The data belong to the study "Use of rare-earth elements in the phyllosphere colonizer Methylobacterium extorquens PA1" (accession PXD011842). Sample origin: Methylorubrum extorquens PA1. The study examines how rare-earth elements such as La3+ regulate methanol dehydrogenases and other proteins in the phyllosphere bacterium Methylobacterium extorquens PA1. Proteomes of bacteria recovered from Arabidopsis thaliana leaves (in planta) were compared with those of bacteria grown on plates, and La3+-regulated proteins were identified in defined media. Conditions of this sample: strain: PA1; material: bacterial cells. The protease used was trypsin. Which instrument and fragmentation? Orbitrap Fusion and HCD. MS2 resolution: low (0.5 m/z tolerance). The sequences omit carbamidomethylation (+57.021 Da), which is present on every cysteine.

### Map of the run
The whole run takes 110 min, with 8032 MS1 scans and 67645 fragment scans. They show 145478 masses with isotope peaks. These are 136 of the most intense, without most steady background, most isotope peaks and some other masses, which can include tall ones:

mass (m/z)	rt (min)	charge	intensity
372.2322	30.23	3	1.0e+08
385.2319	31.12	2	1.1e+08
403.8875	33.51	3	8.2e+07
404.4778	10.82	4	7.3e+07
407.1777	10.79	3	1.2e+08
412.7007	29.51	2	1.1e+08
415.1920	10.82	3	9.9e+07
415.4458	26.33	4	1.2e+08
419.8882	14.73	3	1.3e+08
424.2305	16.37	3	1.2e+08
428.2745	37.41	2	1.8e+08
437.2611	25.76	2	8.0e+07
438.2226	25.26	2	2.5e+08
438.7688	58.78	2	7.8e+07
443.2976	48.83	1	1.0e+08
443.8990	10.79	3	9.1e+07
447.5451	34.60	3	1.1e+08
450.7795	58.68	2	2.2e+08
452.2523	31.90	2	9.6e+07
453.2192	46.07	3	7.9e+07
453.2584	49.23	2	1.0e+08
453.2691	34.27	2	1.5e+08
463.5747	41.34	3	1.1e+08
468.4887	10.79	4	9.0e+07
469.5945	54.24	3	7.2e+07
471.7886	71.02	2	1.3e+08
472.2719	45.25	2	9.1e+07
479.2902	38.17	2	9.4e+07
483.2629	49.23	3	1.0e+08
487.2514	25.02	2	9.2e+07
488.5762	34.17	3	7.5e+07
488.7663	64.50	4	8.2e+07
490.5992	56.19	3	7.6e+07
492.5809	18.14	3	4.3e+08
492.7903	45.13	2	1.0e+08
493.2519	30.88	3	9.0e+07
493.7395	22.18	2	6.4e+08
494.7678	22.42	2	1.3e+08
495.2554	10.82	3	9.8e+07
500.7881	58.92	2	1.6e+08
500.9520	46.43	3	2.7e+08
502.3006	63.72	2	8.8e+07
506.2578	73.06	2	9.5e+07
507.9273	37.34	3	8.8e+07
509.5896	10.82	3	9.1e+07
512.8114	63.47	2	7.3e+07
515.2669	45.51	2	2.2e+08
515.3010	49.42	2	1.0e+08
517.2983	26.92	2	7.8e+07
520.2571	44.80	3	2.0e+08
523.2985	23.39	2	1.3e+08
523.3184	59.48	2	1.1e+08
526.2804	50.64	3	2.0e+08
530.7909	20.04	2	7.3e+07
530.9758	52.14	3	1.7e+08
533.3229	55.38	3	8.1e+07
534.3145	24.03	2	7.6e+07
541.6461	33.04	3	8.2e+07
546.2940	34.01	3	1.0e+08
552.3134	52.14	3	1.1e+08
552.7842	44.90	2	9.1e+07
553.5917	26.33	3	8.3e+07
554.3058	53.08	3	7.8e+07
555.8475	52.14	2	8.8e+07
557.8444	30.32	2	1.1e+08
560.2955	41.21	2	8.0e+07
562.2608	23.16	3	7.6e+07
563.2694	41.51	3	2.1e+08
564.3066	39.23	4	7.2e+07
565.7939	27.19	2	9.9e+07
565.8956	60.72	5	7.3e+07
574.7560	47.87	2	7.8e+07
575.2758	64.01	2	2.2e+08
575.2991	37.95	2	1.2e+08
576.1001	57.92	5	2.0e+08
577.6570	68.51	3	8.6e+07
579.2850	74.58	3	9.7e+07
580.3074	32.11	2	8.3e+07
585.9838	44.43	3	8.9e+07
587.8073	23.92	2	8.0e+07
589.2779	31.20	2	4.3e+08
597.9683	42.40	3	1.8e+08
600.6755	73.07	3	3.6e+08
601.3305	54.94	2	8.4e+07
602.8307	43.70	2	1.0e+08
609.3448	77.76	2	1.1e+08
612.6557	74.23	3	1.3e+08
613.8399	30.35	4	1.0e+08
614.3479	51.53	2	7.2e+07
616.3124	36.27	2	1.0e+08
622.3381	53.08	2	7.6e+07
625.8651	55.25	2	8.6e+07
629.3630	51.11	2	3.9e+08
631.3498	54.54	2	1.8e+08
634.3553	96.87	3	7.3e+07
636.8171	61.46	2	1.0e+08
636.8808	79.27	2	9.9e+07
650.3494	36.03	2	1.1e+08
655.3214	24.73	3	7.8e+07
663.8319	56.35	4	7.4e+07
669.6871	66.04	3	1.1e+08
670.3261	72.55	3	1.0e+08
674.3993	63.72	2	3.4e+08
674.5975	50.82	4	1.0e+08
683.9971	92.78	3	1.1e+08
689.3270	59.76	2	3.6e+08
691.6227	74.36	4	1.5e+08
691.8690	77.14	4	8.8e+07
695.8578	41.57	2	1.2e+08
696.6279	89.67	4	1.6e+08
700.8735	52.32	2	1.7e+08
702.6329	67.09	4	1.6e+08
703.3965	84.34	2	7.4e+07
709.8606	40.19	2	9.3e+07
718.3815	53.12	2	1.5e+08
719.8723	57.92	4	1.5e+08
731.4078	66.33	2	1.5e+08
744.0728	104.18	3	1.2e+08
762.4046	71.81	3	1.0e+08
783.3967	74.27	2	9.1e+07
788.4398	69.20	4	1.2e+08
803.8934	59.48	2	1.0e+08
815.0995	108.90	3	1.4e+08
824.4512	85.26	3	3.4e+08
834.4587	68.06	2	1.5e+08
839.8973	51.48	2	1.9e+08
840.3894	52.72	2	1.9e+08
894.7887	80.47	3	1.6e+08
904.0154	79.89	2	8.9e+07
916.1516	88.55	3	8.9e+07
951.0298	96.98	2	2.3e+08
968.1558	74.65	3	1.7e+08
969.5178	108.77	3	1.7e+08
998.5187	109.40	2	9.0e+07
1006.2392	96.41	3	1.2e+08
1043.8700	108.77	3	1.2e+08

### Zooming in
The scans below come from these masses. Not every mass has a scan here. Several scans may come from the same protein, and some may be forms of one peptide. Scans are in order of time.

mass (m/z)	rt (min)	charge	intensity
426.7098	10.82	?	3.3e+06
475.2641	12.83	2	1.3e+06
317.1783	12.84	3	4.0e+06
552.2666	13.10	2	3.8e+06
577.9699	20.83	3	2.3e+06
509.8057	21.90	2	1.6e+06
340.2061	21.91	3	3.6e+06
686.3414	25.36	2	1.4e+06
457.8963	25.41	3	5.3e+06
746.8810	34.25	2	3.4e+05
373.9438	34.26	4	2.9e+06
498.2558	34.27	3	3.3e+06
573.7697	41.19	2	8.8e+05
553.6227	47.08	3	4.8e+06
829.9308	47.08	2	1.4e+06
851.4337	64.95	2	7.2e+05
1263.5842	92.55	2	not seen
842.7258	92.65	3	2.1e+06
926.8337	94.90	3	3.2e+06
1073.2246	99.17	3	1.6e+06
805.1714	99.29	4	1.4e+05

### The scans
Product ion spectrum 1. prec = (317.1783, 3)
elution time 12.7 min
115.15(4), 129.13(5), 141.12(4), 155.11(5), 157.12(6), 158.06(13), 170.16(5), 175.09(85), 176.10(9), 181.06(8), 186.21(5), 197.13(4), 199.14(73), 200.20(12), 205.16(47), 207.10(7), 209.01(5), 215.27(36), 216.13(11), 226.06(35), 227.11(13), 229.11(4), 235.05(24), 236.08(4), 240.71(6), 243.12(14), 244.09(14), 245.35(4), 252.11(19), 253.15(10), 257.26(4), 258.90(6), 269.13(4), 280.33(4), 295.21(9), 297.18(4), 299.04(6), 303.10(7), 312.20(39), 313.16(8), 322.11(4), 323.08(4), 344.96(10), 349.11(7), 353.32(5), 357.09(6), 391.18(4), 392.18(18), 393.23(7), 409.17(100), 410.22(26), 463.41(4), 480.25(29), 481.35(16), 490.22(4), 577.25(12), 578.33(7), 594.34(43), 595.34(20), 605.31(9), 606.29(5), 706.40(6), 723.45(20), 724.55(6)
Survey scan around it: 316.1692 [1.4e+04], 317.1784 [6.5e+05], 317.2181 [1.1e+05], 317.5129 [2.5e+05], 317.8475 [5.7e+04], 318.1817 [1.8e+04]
Explained peaks:
y(1)-NH3: 158.06
y(1): 175.09
a(2): 199.14
y(3)^2: 205.16
y(4)^2: 240.71
y(2)-NH3: 295.21
y(2): 312.20
y(3)-H2O: 391.18
y(3)-NH3: 392.18
y(3): 409.17
y(3) iso1: 410.22
y(4): 480.25
y(5)-NH3: 577.25
y(5): 594.34
y(5) iso1: 595.34
y(6): 723.45
y(6) iso1: 724.55
Candidate sequences:
1. LIENAPHR (99%)
Protein: Putative hydrolase, metallo-beta-lactamase superfamily (KEC54_06100, A0A1P8QJK5, Methylorubrum extorquens)

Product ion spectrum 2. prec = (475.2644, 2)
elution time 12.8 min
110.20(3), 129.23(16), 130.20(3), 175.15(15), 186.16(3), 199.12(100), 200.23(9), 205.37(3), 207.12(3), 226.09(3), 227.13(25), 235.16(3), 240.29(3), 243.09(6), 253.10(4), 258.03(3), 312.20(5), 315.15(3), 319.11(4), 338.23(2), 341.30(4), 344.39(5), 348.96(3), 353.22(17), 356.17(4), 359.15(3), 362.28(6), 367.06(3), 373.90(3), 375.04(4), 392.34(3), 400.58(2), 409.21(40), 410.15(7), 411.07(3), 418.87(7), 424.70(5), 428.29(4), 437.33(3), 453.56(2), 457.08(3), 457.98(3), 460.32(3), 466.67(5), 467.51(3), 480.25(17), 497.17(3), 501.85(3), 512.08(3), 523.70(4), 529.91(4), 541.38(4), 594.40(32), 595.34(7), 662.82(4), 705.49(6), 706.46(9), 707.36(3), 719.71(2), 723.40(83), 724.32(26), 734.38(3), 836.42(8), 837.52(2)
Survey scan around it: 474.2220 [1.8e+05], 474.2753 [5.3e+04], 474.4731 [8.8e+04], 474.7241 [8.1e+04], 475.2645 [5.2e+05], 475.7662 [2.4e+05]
The same neutral mass as scan 1, at another charge and at about the same time. Recurring here: that scan's y(1), y(2), y(3), y(4), y(5) and y(6).
Explained peaks:
imm H: 110.20
y(1): 175.15
a(2): 199.12
b(2): 227.13
y(2): 312.20
b(3)-H2O: 338.23
y(6)-H2O^2: 353.22
b(3): 356.17
y(3): 409.21
y(3) iso1: 410.15
y(4): 480.25
b(5): 541.38
y(5): 594.40
y(5) iso1: 595.34
y(6): 723.40
y(6) iso1: 724.32
y(7): 836.42
y(7) iso1: 837.52
Candidate sequences:
1. LIENAPHR (99%)
Protein: Putative hydrolase, metallo-beta-lactamase superfamily (KEC54_06100, A0A1P8QJK5, Methylorubrum extorquens)

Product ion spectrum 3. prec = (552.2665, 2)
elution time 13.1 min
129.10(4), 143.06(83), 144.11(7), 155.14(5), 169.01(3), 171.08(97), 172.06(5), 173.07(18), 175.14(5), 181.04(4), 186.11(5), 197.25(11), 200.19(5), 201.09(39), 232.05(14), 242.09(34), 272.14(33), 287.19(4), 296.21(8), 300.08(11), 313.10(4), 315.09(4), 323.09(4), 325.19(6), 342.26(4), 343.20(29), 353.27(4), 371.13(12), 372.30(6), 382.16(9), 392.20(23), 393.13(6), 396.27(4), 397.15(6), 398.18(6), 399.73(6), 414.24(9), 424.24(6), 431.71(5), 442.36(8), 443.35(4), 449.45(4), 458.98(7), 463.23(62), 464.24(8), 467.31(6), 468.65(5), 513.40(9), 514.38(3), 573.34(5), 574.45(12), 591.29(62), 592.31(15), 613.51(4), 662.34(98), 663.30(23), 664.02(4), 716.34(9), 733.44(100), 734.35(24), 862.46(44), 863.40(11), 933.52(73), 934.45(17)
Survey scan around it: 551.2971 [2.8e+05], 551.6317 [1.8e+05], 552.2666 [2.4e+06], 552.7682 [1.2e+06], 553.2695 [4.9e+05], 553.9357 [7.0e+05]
Explained peaks:
a(2): 143.06
b(2): 171.08
y(1): 175.14
y(2): 232.05
b(3): 242.09
y(5)^2: 296.21
a(4): 343.20
b(4)-H2O: 353.27
b(4): 371.13
y(3): 392.20
y(3) iso1: 393.13
a(5): 414.24
b(5)-H2O: 424.24
y(8)^2: 431.71
b(5): 442.36
y(4): 463.23
y(4) iso1: 464.24
y(9)^2: 467.31
b(6): 513.40
b(6) iso1: 514.38
y(5): 591.29
y(5) iso1: 592.31
y(6): 662.34
y(6) iso1: 663.30
y(7)-NH3: 716.34
y(7): 733.44
y(7) iso1: 734.35
y(8): 862.46
y(8) iso1: 863.40
y(9): 933.52
y(9) iso1: 934.45
Candidate sequences:
1. AVAEAAQACGR (99%)
Protein: Putative hydrolase, metallo-beta-lactamase superfamily (KEC54_06100, A0A1P8QJK5, Methylorubrum extorquens)

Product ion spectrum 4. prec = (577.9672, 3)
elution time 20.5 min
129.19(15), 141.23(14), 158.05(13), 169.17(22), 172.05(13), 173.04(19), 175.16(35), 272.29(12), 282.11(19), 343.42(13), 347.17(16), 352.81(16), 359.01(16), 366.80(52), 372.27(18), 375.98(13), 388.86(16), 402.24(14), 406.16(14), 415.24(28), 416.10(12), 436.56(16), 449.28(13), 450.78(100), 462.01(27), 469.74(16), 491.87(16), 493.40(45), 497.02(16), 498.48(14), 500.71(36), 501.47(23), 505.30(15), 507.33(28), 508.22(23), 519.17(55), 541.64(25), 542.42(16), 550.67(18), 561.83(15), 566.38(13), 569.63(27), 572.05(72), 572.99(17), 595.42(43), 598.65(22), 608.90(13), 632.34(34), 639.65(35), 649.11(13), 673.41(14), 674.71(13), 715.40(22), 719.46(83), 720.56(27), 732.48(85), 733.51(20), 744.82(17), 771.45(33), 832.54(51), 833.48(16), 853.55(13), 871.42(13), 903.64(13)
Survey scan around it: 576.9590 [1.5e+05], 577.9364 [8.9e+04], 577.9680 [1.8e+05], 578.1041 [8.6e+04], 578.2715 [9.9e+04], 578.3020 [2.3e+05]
Explained peaks:
b(2)-H2O: 169.17
y(1): 175.16
b(3): 343.42
y(3): 347.17
b(6)^2: 366.80
b(7)^2: 415.24
b(8)^2: 450.78
y(10)^2: 500.71
b(9)^2: 507.33
y(5): 519.17
y(11)^2: 569.63
parent-H2O^3: 572.05
b(5): 595.42
y(6): 632.34
b(6)-NH3: 715.40
y(7): 719.46
y(7) iso1: 720.56
b(6): 732.48
b(6) iso1: 733.51
y(8): 832.54
y(8) iso1: 833.48
y(9): 903.64
Candidate sequences:
1. VSRHDHPAISLTAGDR (99%)
Protein: Putative hydrolase, metallo-beta-lactamase superfamily (KEC54_06100, A0A1P8QJK5, Methylorubrum extorquens)

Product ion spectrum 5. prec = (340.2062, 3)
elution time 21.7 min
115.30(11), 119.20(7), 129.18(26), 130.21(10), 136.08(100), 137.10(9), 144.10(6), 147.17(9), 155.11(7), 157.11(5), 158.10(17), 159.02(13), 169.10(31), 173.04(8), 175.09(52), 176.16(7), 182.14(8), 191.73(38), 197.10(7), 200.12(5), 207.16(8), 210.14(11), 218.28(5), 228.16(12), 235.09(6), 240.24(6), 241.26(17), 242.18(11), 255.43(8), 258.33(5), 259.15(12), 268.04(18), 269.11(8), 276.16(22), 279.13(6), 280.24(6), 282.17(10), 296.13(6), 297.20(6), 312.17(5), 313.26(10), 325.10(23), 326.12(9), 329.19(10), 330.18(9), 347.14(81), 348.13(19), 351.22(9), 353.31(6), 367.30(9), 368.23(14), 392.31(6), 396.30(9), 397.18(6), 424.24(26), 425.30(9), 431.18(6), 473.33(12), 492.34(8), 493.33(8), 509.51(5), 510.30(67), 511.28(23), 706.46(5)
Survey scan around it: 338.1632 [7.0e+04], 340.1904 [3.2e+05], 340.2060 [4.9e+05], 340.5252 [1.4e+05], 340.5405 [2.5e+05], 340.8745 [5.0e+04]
Explained peaks:
imm Y: 136.08
y(1)-NH3: 158.10
y(1): 175.09
b(5)^2 or y(4)^2: 255.43
y(2)-NH3: 259.15
y(2): 276.16
b(3): 313.26
y(3)-H2O: 329.19
y(3): 347.14
b(4)-H2O: 392.31
y(4): 510.30
y(4) iso1: 511.28
y(6): 706.46
Candidate sequences:
1. IKAPVYATR (98%)
Protein: Putative hydrolase, metallo-beta-lactamase superfamily (KEC54_06100, A0A1P8QJK5, Methylorubrum extorquens)

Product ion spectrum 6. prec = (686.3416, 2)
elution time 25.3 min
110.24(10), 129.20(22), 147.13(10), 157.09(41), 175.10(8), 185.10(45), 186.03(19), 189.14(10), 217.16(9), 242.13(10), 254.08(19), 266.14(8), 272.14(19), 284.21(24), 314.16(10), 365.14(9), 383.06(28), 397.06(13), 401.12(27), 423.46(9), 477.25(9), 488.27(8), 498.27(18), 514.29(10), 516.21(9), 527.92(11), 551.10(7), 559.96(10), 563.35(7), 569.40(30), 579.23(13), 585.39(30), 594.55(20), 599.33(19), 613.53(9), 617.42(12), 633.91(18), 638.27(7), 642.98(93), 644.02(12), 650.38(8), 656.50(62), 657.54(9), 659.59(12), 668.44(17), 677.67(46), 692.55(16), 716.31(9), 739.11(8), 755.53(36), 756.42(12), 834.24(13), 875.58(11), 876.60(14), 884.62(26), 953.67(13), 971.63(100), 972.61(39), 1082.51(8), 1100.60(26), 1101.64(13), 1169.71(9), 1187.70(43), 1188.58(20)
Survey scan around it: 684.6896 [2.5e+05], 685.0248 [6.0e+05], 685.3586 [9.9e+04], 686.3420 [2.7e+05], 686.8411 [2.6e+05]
Explained peaks:
imm H: 110.24
y(1)-H2O: 129.20
y(1): 147.13
a(2): 157.09
b(2): 185.10
b(3)-H2O: 254.08
y(2)-H2O: 266.14
b(3): 272.14
y(2): 284.21
b(4)-H2O: 383.06
y(3): 397.06
b(4): 401.12
b(5): 488.27
y(4): 498.27
y(10)^2: 551.10
y(5): 569.40
y(11)^2: 594.55
b(6)-H2O: 599.33
b(12)^2: 613.53
b(6): 617.42
y(6)-H2O: 638.27
y(12)^2: 642.98
y(6): 656.50
y(6) iso1: 657.54
parent-H2O^2: 677.67
b(7): 716.31
y(7): 755.53
y(7) iso1: 756.42
y(8): 884.62
y(9): 971.63
y(9) iso1: 972.61
y(10)-H2O: 1082.51
y(10): 1100.60
y(10) iso1: 1101.64
y(11)-H2O: 1169.71
y(11): 1187.70
y(11) iso1: 1188.58
Candidate sequences:
1. SPSESEVSATLHK (99%)
Protein: Putative hydrolase, metallo-beta-lactamase superfamily (KEC54_06100, A0A1P8QJK5, Methylorubrum extorquens)

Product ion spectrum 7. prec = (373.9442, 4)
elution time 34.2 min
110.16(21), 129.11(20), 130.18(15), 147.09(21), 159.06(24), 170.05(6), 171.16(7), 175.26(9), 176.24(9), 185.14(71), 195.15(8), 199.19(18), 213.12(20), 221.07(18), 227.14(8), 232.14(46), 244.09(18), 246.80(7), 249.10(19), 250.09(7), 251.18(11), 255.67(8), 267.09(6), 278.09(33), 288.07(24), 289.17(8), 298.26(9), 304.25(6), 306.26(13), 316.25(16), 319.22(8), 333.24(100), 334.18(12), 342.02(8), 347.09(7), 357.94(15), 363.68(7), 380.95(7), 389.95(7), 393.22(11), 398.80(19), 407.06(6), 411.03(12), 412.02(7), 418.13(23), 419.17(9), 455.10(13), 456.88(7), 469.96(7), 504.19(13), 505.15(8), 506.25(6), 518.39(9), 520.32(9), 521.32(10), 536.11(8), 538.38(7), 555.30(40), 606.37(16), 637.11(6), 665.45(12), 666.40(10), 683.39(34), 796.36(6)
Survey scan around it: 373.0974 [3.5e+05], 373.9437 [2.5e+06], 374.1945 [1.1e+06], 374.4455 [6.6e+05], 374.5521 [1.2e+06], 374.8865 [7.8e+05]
Explained peaks:
imm H: 110.16
y(1)-H2O: 129.11
y(1): 147.09
imm W: 159.06
b(2)-H2O or b(4)^2: 213.12
y(2)-NH3: 316.25
b(6)^2 or y(8)^3: 319.22
y(2): 333.24
b(5)-H2O: 520.32
b(5): 538.38
y(5): 606.37
Candidate sequences:
1. TEHGLVLHTGDWK (99%)
Protein: Putative hydrolase, metallo-beta-lactamase superfamily (KEC54_06100, A0A1P8QJK5, Methylorubrum extorquens)

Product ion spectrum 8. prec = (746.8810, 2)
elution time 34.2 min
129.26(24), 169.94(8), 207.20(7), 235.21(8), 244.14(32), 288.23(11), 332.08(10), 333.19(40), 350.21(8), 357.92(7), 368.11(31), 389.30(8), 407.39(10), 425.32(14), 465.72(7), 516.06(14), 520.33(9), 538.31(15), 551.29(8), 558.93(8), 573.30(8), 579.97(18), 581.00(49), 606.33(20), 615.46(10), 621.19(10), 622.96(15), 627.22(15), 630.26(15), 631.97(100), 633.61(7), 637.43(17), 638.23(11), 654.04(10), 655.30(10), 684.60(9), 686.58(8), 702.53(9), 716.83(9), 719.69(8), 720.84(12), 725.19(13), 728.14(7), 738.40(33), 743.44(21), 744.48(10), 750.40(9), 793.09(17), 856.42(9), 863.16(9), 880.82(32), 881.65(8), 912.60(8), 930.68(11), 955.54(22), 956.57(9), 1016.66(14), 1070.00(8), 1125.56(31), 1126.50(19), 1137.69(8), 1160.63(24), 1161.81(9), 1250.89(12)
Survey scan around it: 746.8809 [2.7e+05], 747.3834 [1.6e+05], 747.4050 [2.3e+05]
The same neutral mass as scan 7, in a different charge state and at about the same time. Shared peaks include that scan's b(5), y(2) and y(5).
Explained peaks:
y(2): 333.19
b(3)-H2O: 350.21
b(3): 368.11
b(4): 425.32
b(5)-H2O: 520.33
b(5): 538.31
b(11)^2: 581.00
y(5): 606.33
y(11)^2: 631.97
b(6): 637.43
y(6): 743.44
y(6) iso1: 744.48
b(7): 750.40
y(7): 856.42
y(8): 955.54
y(8) iso1: 956.57
y(10): 1125.56
y(10) iso1: 1126.50
b(11): 1160.63
b(11) iso1: 1161.81
Candidate sequences:
1. TEHGLVLHTGDWK (99%)
Protein: Putative hydrolase, metallo-beta-lactamase superfamily (KEC54_06100, A0A1P8QJK5, Methylorubrum extorquens)

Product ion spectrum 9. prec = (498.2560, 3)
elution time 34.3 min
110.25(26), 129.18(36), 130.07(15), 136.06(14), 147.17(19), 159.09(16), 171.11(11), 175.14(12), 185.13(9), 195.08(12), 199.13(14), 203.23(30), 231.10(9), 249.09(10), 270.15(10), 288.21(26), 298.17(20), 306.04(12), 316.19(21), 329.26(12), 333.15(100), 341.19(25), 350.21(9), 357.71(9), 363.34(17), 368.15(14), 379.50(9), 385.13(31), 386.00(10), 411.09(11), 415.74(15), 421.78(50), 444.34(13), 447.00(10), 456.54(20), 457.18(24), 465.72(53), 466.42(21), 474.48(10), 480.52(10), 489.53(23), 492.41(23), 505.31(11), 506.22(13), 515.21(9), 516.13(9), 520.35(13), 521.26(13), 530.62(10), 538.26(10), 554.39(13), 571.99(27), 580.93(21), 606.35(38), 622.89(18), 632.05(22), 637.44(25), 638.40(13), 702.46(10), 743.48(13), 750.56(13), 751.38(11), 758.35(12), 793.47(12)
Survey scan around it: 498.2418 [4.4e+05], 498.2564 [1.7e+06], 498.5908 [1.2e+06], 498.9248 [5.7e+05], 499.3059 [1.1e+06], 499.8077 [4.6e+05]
Same neutral mass as scan 8, at another charge and at about the same time. Recurring here: scan 8's b(5), b(6), b(7), b(11)^2, y(2), y(5), y(6) and y(11)^2.
Explained peaks:
imm H: 110.25
y(1)-H2O: 129.18
y(1): 147.17
imm W: 159.09
a(2): 203.23
b(2): 231.10
y(2): 333.15
b(3)-H2O: 350.21
b(3): 368.15
y(11)^3: 421.78
b(8)^2: 444.34
parent-H2O^3: 492.41
y(4): 505.31
b(5): 538.26
b(11)^2: 580.93
y(5): 606.35
y(11)^2: 632.05
b(6): 637.44
b(6) iso1: 638.40
y(6): 743.48
b(7): 750.56
Candidate sequences:
1. TEHGLVLHTGDWK (99%)
Protein: Putative hydrolase, metallo-beta-lactamase superfamily (KEC54_06100, A0A1P8QJK5, Methylorubrum extorquens)

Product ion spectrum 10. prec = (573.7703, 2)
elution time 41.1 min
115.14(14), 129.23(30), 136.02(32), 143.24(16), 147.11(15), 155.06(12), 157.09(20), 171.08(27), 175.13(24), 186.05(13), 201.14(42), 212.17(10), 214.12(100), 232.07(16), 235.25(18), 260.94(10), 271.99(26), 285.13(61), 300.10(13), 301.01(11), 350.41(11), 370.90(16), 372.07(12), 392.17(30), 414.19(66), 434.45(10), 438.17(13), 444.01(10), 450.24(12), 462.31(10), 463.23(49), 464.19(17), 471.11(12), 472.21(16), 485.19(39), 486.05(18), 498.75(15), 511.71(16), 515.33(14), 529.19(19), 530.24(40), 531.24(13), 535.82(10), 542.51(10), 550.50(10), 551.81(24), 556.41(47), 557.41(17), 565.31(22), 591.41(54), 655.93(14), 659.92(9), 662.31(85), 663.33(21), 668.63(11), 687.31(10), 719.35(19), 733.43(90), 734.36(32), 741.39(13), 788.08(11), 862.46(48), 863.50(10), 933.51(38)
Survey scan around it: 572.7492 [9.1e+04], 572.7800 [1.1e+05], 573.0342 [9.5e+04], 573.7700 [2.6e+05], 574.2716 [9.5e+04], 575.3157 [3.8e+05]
Relative to scan 3, this peptide measures about 43.01 Da heavier. Shared peaks include that scan's y(2), y(3), y(4), y(5), y(6), y(7), y(8) and y(9). Shifted by that mass: scan 3's b(2) to 214.12, b(3) to 285.13, b(4) to 414.19, b(5) to 485.19, b(6) to 556.41.
Explained peaks:
b(1): 115.14
y(1)-H2O: 157.09
y(1): 175.13
a(2): 186.05
b(2): 214.12
y(2): 232.07
b(3): 285.13
y(3): 392.17
b(4): 414.19
y(4): 463.23
y(4) iso1: 464.19
b(5): 485.19
b(6): 556.41
b(6) iso1: 557.41
y(5): 591.41
y(6): 662.31
y(6) iso1: 663.33
y(7): 733.43
y(7) iso1: 734.36
y(8): 862.46
y(8) iso1: 863.50
y(9): 933.51
Candidate sequences:
1. [Carbamyl]-AVAEAAQACGR (90%)
Protein: Putative hydrolase, metallo-beta-lactamase superfamily (KEC54_06100, A0A1P8QJK5, Methylorubrum extorquens)

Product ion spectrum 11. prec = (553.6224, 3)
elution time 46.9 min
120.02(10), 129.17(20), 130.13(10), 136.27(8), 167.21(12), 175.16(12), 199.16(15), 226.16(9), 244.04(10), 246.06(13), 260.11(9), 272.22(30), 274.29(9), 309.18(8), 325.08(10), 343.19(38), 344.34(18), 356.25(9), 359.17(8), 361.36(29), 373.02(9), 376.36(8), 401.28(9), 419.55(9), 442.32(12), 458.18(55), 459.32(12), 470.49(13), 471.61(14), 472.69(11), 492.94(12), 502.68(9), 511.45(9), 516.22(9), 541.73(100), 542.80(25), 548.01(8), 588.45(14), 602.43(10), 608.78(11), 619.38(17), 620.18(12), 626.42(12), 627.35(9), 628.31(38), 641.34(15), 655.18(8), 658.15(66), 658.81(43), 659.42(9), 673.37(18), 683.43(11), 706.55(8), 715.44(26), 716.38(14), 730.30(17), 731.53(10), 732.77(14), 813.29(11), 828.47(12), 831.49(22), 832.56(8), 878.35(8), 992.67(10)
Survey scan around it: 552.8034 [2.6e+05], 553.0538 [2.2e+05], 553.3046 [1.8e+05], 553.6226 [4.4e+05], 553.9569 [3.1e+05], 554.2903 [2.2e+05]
Explained peaks:
y(1): 175.16
b(2)-H2O: 226.16
y(2): 272.22
b(3): 343.19
y(3): 401.28
b(4): 442.32
y(4): 458.18
y(4) iso1: 459.32
b(5): 602.43
y(12)^2: 658.81
y(6): 673.37
b(6): 715.44
b(6) iso1: 716.38
y(7): 730.30
b(7): 828.47
y(8): 831.49
y(8) iso1: 832.56
Candidate sequences:
1. DKVVCLLTGSQGEPR (99%)
Protein: Putative hydrolase, metallo-beta-lactamase superfamily (KEC54_06100, A0A1P8QJK5, Methylorubrum extorquens)

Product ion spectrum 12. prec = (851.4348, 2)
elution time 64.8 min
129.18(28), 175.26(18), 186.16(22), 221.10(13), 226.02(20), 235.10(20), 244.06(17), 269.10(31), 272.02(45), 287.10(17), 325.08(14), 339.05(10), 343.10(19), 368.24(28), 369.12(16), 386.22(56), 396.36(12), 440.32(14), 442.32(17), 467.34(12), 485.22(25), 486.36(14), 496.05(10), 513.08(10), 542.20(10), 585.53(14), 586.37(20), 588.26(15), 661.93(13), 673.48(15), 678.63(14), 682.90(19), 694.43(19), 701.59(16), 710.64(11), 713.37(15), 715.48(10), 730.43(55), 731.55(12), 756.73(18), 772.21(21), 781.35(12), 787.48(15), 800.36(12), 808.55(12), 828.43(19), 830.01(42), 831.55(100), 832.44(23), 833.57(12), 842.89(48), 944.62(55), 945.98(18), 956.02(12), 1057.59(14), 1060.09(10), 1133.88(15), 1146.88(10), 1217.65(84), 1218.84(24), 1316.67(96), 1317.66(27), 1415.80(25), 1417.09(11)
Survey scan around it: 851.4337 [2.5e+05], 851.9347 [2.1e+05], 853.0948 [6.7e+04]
Relative to scan 11, the neutral mass is about 43.01 Da heavier. The peaks in common include that scan's y(1), y(6), y(7) and y(8). Shifted by that mass: that scan's b(3) to 386.22, b(4) to 485.22.
Explained peaks:
y(1): 175.26
b(2)-H2O: 269.10
b(2): 287.10
b(3)-H2O: 368.24
b(3): 386.22
y(4)-H2O: 440.32
b(4)-H2O: 467.34
b(4): 485.22
y(5): 586.37
y(6): 673.48
y(7)-NH3: 713.37
y(7): 730.43
y(7) iso1: 731.55
y(8): 831.55
y(8) iso1: 832.44
parent-H2O^2: 842.89
y(9): 944.62
y(10): 1057.59
y(11): 1217.65
y(11) iso1: 1218.84
y(12): 1316.67
y(12) iso1: 1317.66
y(13): 1415.80
Candidate sequences:
1. [Carbamyl]-DKVVCLLTGSQGEPR (75%)
2. DK[Carbamyl]VVCLLTGSQGEPR (10%)
Too few site-determining ions to place the modification firmly.
Protein: Putative hydrolase, metallo-beta-lactamase superfamily (KEC54_06100, A0A1P8QJK5, Methylorubrum extorquens)

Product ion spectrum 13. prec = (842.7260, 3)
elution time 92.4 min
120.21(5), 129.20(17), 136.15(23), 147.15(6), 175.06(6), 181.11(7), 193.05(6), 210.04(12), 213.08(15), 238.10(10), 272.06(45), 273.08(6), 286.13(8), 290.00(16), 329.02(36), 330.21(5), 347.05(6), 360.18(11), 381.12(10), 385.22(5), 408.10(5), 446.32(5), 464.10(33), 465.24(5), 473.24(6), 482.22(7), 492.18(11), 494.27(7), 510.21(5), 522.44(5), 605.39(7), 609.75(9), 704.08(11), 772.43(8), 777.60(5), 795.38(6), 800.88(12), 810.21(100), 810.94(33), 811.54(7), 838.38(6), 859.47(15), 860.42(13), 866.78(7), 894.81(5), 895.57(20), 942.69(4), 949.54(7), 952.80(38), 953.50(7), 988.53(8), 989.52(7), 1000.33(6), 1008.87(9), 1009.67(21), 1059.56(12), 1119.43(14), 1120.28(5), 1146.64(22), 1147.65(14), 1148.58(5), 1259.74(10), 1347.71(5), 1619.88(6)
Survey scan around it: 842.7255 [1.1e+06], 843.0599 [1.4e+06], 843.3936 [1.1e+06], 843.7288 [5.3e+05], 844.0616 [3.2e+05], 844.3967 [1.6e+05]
Explained peaks:
imm F: 120.21
imm Y: 136.15
y(1): 175.06
y(2): 272.06
b(2): 290.00
b(3)-H2O: 329.02
b(3): 347.05
y(3): 385.22
a(4): 482.22
b(4)-H2O: 492.18
b(4): 510.21
y(4): 522.44
b(5)-H2O: 605.39
y(12)^2: 704.08
y(6): 772.43
b(7): 795.38
y(14)-H2O^2: 800.88
y(14)^2: 810.21
y(7): 859.47
y(15)^2: 866.78
y(17)^2: 952.80
y(8): 988.53
y(18)^2: 1008.87
y(9): 1059.56
y(20)^2 or b(20)-H2O^2: 1119.43
y(10): 1146.64
y(10) iso1: 1147.65
y(11): 1259.74
Candidate sequences:
1. ECGYLDGLPDFLSAESYSHIPR (99%)
Protein: Putative hydrolase, metallo-beta-lactamase superfamily (KEC54_06100, A0A1P8QJK5, Methylorubrum extorquens)

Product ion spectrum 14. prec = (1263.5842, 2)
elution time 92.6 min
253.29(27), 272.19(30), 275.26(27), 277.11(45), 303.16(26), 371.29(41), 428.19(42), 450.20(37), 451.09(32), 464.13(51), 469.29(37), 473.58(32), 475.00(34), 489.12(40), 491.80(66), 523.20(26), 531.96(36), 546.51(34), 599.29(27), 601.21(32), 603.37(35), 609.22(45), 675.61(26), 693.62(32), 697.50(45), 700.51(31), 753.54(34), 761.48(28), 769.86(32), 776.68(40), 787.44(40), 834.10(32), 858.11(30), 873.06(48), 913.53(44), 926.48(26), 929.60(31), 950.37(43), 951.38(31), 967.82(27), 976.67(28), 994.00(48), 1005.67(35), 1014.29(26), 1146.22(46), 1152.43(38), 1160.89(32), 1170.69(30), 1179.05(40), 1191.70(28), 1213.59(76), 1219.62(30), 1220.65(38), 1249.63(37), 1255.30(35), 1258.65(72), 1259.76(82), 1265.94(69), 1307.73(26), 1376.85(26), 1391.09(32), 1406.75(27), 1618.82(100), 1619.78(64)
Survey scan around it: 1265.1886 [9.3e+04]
Explained peaks:
y(2): 272.19
y(5): 609.22
y(13)^2: 761.48
y(11): 1259.76
y(12): 1406.75
y(14): 1618.82
y(14) iso1: 1619.78
Candidate sequences:
1. ECGYLDGLPDFLSAESYSHIPR (90%)
Protein: Putative hydrolase, metallo-beta-lactamase superfamily (KEC54_06100, A0A1P8QJK5, Methylorubrum extorquens)

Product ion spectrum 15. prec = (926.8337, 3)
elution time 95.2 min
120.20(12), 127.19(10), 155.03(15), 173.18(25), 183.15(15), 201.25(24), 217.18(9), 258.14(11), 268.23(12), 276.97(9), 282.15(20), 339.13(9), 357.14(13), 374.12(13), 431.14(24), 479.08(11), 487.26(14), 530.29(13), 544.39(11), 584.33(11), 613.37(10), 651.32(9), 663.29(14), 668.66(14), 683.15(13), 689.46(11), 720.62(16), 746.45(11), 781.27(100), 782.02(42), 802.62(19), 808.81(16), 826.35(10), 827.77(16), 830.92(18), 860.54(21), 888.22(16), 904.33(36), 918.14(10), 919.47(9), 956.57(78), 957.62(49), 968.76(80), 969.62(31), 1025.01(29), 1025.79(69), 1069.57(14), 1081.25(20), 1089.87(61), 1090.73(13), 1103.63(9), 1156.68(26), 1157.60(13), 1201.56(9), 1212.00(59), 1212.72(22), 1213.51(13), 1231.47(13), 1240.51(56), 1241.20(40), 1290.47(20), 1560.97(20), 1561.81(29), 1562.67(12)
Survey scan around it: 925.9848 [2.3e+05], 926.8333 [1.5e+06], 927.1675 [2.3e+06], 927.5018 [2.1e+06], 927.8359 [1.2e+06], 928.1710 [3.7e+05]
Explained peaks:
imm F: 120.20
a(2): 173.18
b(2)-H2O: 183.15
b(2): 201.25
b(4): 357.14
y(9)^2: 479.08
y(13)^2: 683.15
y(15)^2: 781.27
y(16)^2: 830.92
y(24)^3: 860.54
y(17)^2: 904.33
y(9): 956.57
y(9) iso1: 957.62
y(18)^2: 968.76
b(19)^2 or y(19)^2: 1025.01
y(10): 1069.57
y(20)^2: 1089.87
y(11): 1156.68
y(11) iso1: 1157.60
y(22)^2: 1212.00
y(23)^2: 1240.51
y(15): 1560.97
Candidate sequences:
1. VTVGPFEIEFVPVAHSIPESNAVAIR (99%)
Protein: Putative hydrolase, metallo-beta-lactamase superfamily (KEC54_06100, A0A1P8QJK5, Methylorubrum extorquens)

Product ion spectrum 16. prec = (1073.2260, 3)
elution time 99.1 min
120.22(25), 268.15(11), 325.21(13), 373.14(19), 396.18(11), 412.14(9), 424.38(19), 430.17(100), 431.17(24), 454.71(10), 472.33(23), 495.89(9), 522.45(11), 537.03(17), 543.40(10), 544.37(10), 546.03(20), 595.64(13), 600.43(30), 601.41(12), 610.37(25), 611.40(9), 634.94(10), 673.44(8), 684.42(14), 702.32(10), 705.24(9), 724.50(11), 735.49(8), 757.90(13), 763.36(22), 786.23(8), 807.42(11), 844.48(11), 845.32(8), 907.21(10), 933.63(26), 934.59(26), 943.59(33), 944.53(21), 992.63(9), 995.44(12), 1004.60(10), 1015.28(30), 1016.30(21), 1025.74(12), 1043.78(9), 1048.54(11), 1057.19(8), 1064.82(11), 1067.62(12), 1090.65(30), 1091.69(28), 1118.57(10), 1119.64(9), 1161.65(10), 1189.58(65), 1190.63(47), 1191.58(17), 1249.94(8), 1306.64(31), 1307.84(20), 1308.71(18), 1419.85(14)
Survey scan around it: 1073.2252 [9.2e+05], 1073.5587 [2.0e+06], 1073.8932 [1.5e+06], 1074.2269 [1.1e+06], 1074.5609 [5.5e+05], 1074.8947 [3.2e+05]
Explained peaks:
imm F: 120.22
y(3): 373.14
y(4)-H2O: 412.14
y(4): 430.17
y(4) iso1: 431.17
b(8)^2: 472.33
y(5): 543.40
b(9)^2: 546.03
b(10)^2: 595.64
y(6): 600.43
y(6) iso1: 601.41
y(7): 763.36
b(15)^2: 807.42
b(7): 844.48
y(9): 933.63
b(8): 943.59
b(8) iso1: 944.53
y(10): 1004.60
y(21)^2: 1015.28
y(22)^2: 1064.82
b(9): 1090.65
y(11): 1118.57
a(10): 1161.65
b(10): 1189.58
b(10) iso1: 1190.63
y(13): 1306.64
y(14): 1419.85
Candidate sequences:
1. TTRQDELVFVPLGGVGEIGMNAGLYGIGPEK (99%)
Protein: Putative hydrolase, metallo-beta-lactamase superfamily (KEC54_06100, A0A1P8QJK5, Methylorubrum extorquens)

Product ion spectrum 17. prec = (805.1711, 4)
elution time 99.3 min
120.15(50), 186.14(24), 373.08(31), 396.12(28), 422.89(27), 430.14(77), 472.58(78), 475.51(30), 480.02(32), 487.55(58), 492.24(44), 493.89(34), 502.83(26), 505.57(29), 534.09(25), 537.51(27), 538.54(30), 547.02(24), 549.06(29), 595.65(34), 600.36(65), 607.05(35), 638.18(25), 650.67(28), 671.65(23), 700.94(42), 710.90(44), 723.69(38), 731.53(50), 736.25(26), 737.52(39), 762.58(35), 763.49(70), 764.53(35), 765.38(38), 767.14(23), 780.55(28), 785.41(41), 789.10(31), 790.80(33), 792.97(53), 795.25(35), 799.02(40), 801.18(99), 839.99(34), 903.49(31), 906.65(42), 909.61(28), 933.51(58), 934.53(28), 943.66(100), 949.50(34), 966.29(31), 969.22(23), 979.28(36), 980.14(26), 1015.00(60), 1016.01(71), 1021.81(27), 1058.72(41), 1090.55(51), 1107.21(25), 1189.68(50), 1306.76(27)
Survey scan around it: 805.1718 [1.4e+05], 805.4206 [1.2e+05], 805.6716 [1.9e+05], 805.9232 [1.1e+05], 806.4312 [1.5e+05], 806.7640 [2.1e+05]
The same neutral mass as scan 16, in a different charge state and at about the same time. Recurring here: scan 16's b(10)^2, y(3), y(4), y(6), y(7), y(9), y(13) and y(21)^2.
Explained peaks:
imm F: 120.15
y(3): 373.08
b(7)^2: 422.89
y(4): 430.14
b(8)^2: 472.58
y(10)^2: 502.83
b(10)^2: 595.65
y(6): 600.36
b(6): 731.53
y(7): 763.49
y(7) iso1: 764.53
y(9): 933.51
y(9) iso1: 934.53
b(8): 943.66
y(21)^2: 1015.00
b(9): 1090.55
b(10): 1189.68
y(13): 1306.76
Candidate sequences:
1. TTRQDELVFVPLGGVGEIGMNAGLYGIGPEK (99%)
Protein: Putative hydrolase, metallo-beta-lactamase superfamily (KEC54_06100, A0A1P8QJK5, Methylorubrum extorquens)

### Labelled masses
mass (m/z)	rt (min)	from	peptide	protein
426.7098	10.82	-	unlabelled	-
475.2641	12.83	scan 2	LIENAPHR	Putative hydrolase, metallo-beta-lactamase superfamily (A0A1P8QJK5)
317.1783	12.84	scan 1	LIENAPHR	Putative hydrolase, metallo-beta-lactamase superfamily (A0A1P8QJK5)
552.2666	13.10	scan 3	AVAEAAQACGR	Putative hydrolase, metallo-beta-lactamase superfamily (A0A1P8QJK5)
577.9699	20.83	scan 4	VSRHDHPAISLTAGDR	Putative hydrolase, metallo-beta-lactamase superfamily (A0A1P8QJK5)
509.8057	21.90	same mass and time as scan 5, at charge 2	IKAPVYATR	Putative hydrolase, metallo-beta-lactamase superfamily (A0A1P8QJK5)
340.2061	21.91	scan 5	IKAPVYATR	Putative hydrolase, metallo-beta-lactamase superfamily (A0A1P8QJK5)
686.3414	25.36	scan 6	SPSESEVSATLHK	Putative hydrolase, metallo-beta-lactamase superfamily (A0A1P8QJK5)
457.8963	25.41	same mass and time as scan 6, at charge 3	SPSESEVSATLHK	Putative hydrolase, metallo-beta-lactamase superfamily (A0A1P8QJK5)
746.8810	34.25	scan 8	TEHGLVLHTGDWK	Putative hydrolase, metallo-beta-lactamase superfamily (A0A1P8QJK5)
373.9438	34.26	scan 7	TEHGLVLHTGDWK	Putative hydrolase, metallo-beta-lactamase superfamily (A0A1P8QJK5)
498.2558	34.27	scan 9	TEHGLVLHTGDWK	Putative hydrolase, metallo-beta-lactamase superfamily (A0A1P8QJK5)
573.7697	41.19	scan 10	[Carbamyl]-AVAEAAQACGR	Putative hydrolase, metallo-beta-lactamase superfamily (A0A1P8QJK5)
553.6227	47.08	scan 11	DKVVCLLTGSQGEPR	Putative hydrolase, metallo-beta-lactamase superfamily (A0A1P8QJK5)
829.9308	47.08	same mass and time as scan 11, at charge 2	DKVVCLLTGSQGEPR	Putative hydrolase, metallo-beta-lactamase superfamily (A0A1P8QJK5)
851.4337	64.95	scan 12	[Carbamyl]-DKVVCLLTGSQGEPR (site uncertain)	Putative hydrolase, metallo-beta-lactamase superfamily (A0A1P8QJK5)
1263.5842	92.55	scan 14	ECGYLDGLPDFLSAESYSHIPR	Putative hydrolase, metallo-beta-lactamase superfamily (A0A1P8QJK5)
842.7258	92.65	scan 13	ECGYLDGLPDFLSAESYSHIPR	Putative hydrolase, metallo-beta-lactamase superfamily (A0A1P8QJK5)
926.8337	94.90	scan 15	VTVGPFEIEFVPVAHSIPESNAVAIR	Putative hydrolase, metallo-beta-lactamase superfamily (A0A1P8QJK5)
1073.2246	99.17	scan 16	TTRQDELVFVPLGGVGEIGMNAGLYGIGPEK	Putative hydrolase, metallo-beta-lactamase superfamily (A0A1P8QJK5)
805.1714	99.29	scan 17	TTRQDELVFVPLGGVGEIGMNAGLYGIGPEK	Putative hydrolase, metallo-beta-lactamase superfamily (A0A1P8QJK5)

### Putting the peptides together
- Scans 1, 2, 3, 4, 5, 6, 7, 8, 9, 10, 11, 12, 13, 14, 15, 16 and 17: 10 peptides of Putative hydrolase, metallo-beta-lactamase superfamily (KEC54_06100, A0A1P8QJK5, Methylorubrum extorquens). These scans cover residues 2-32, 94-102, 132-170, 210-230, 245-255, 273-309 and 315-330 of its 557 residues.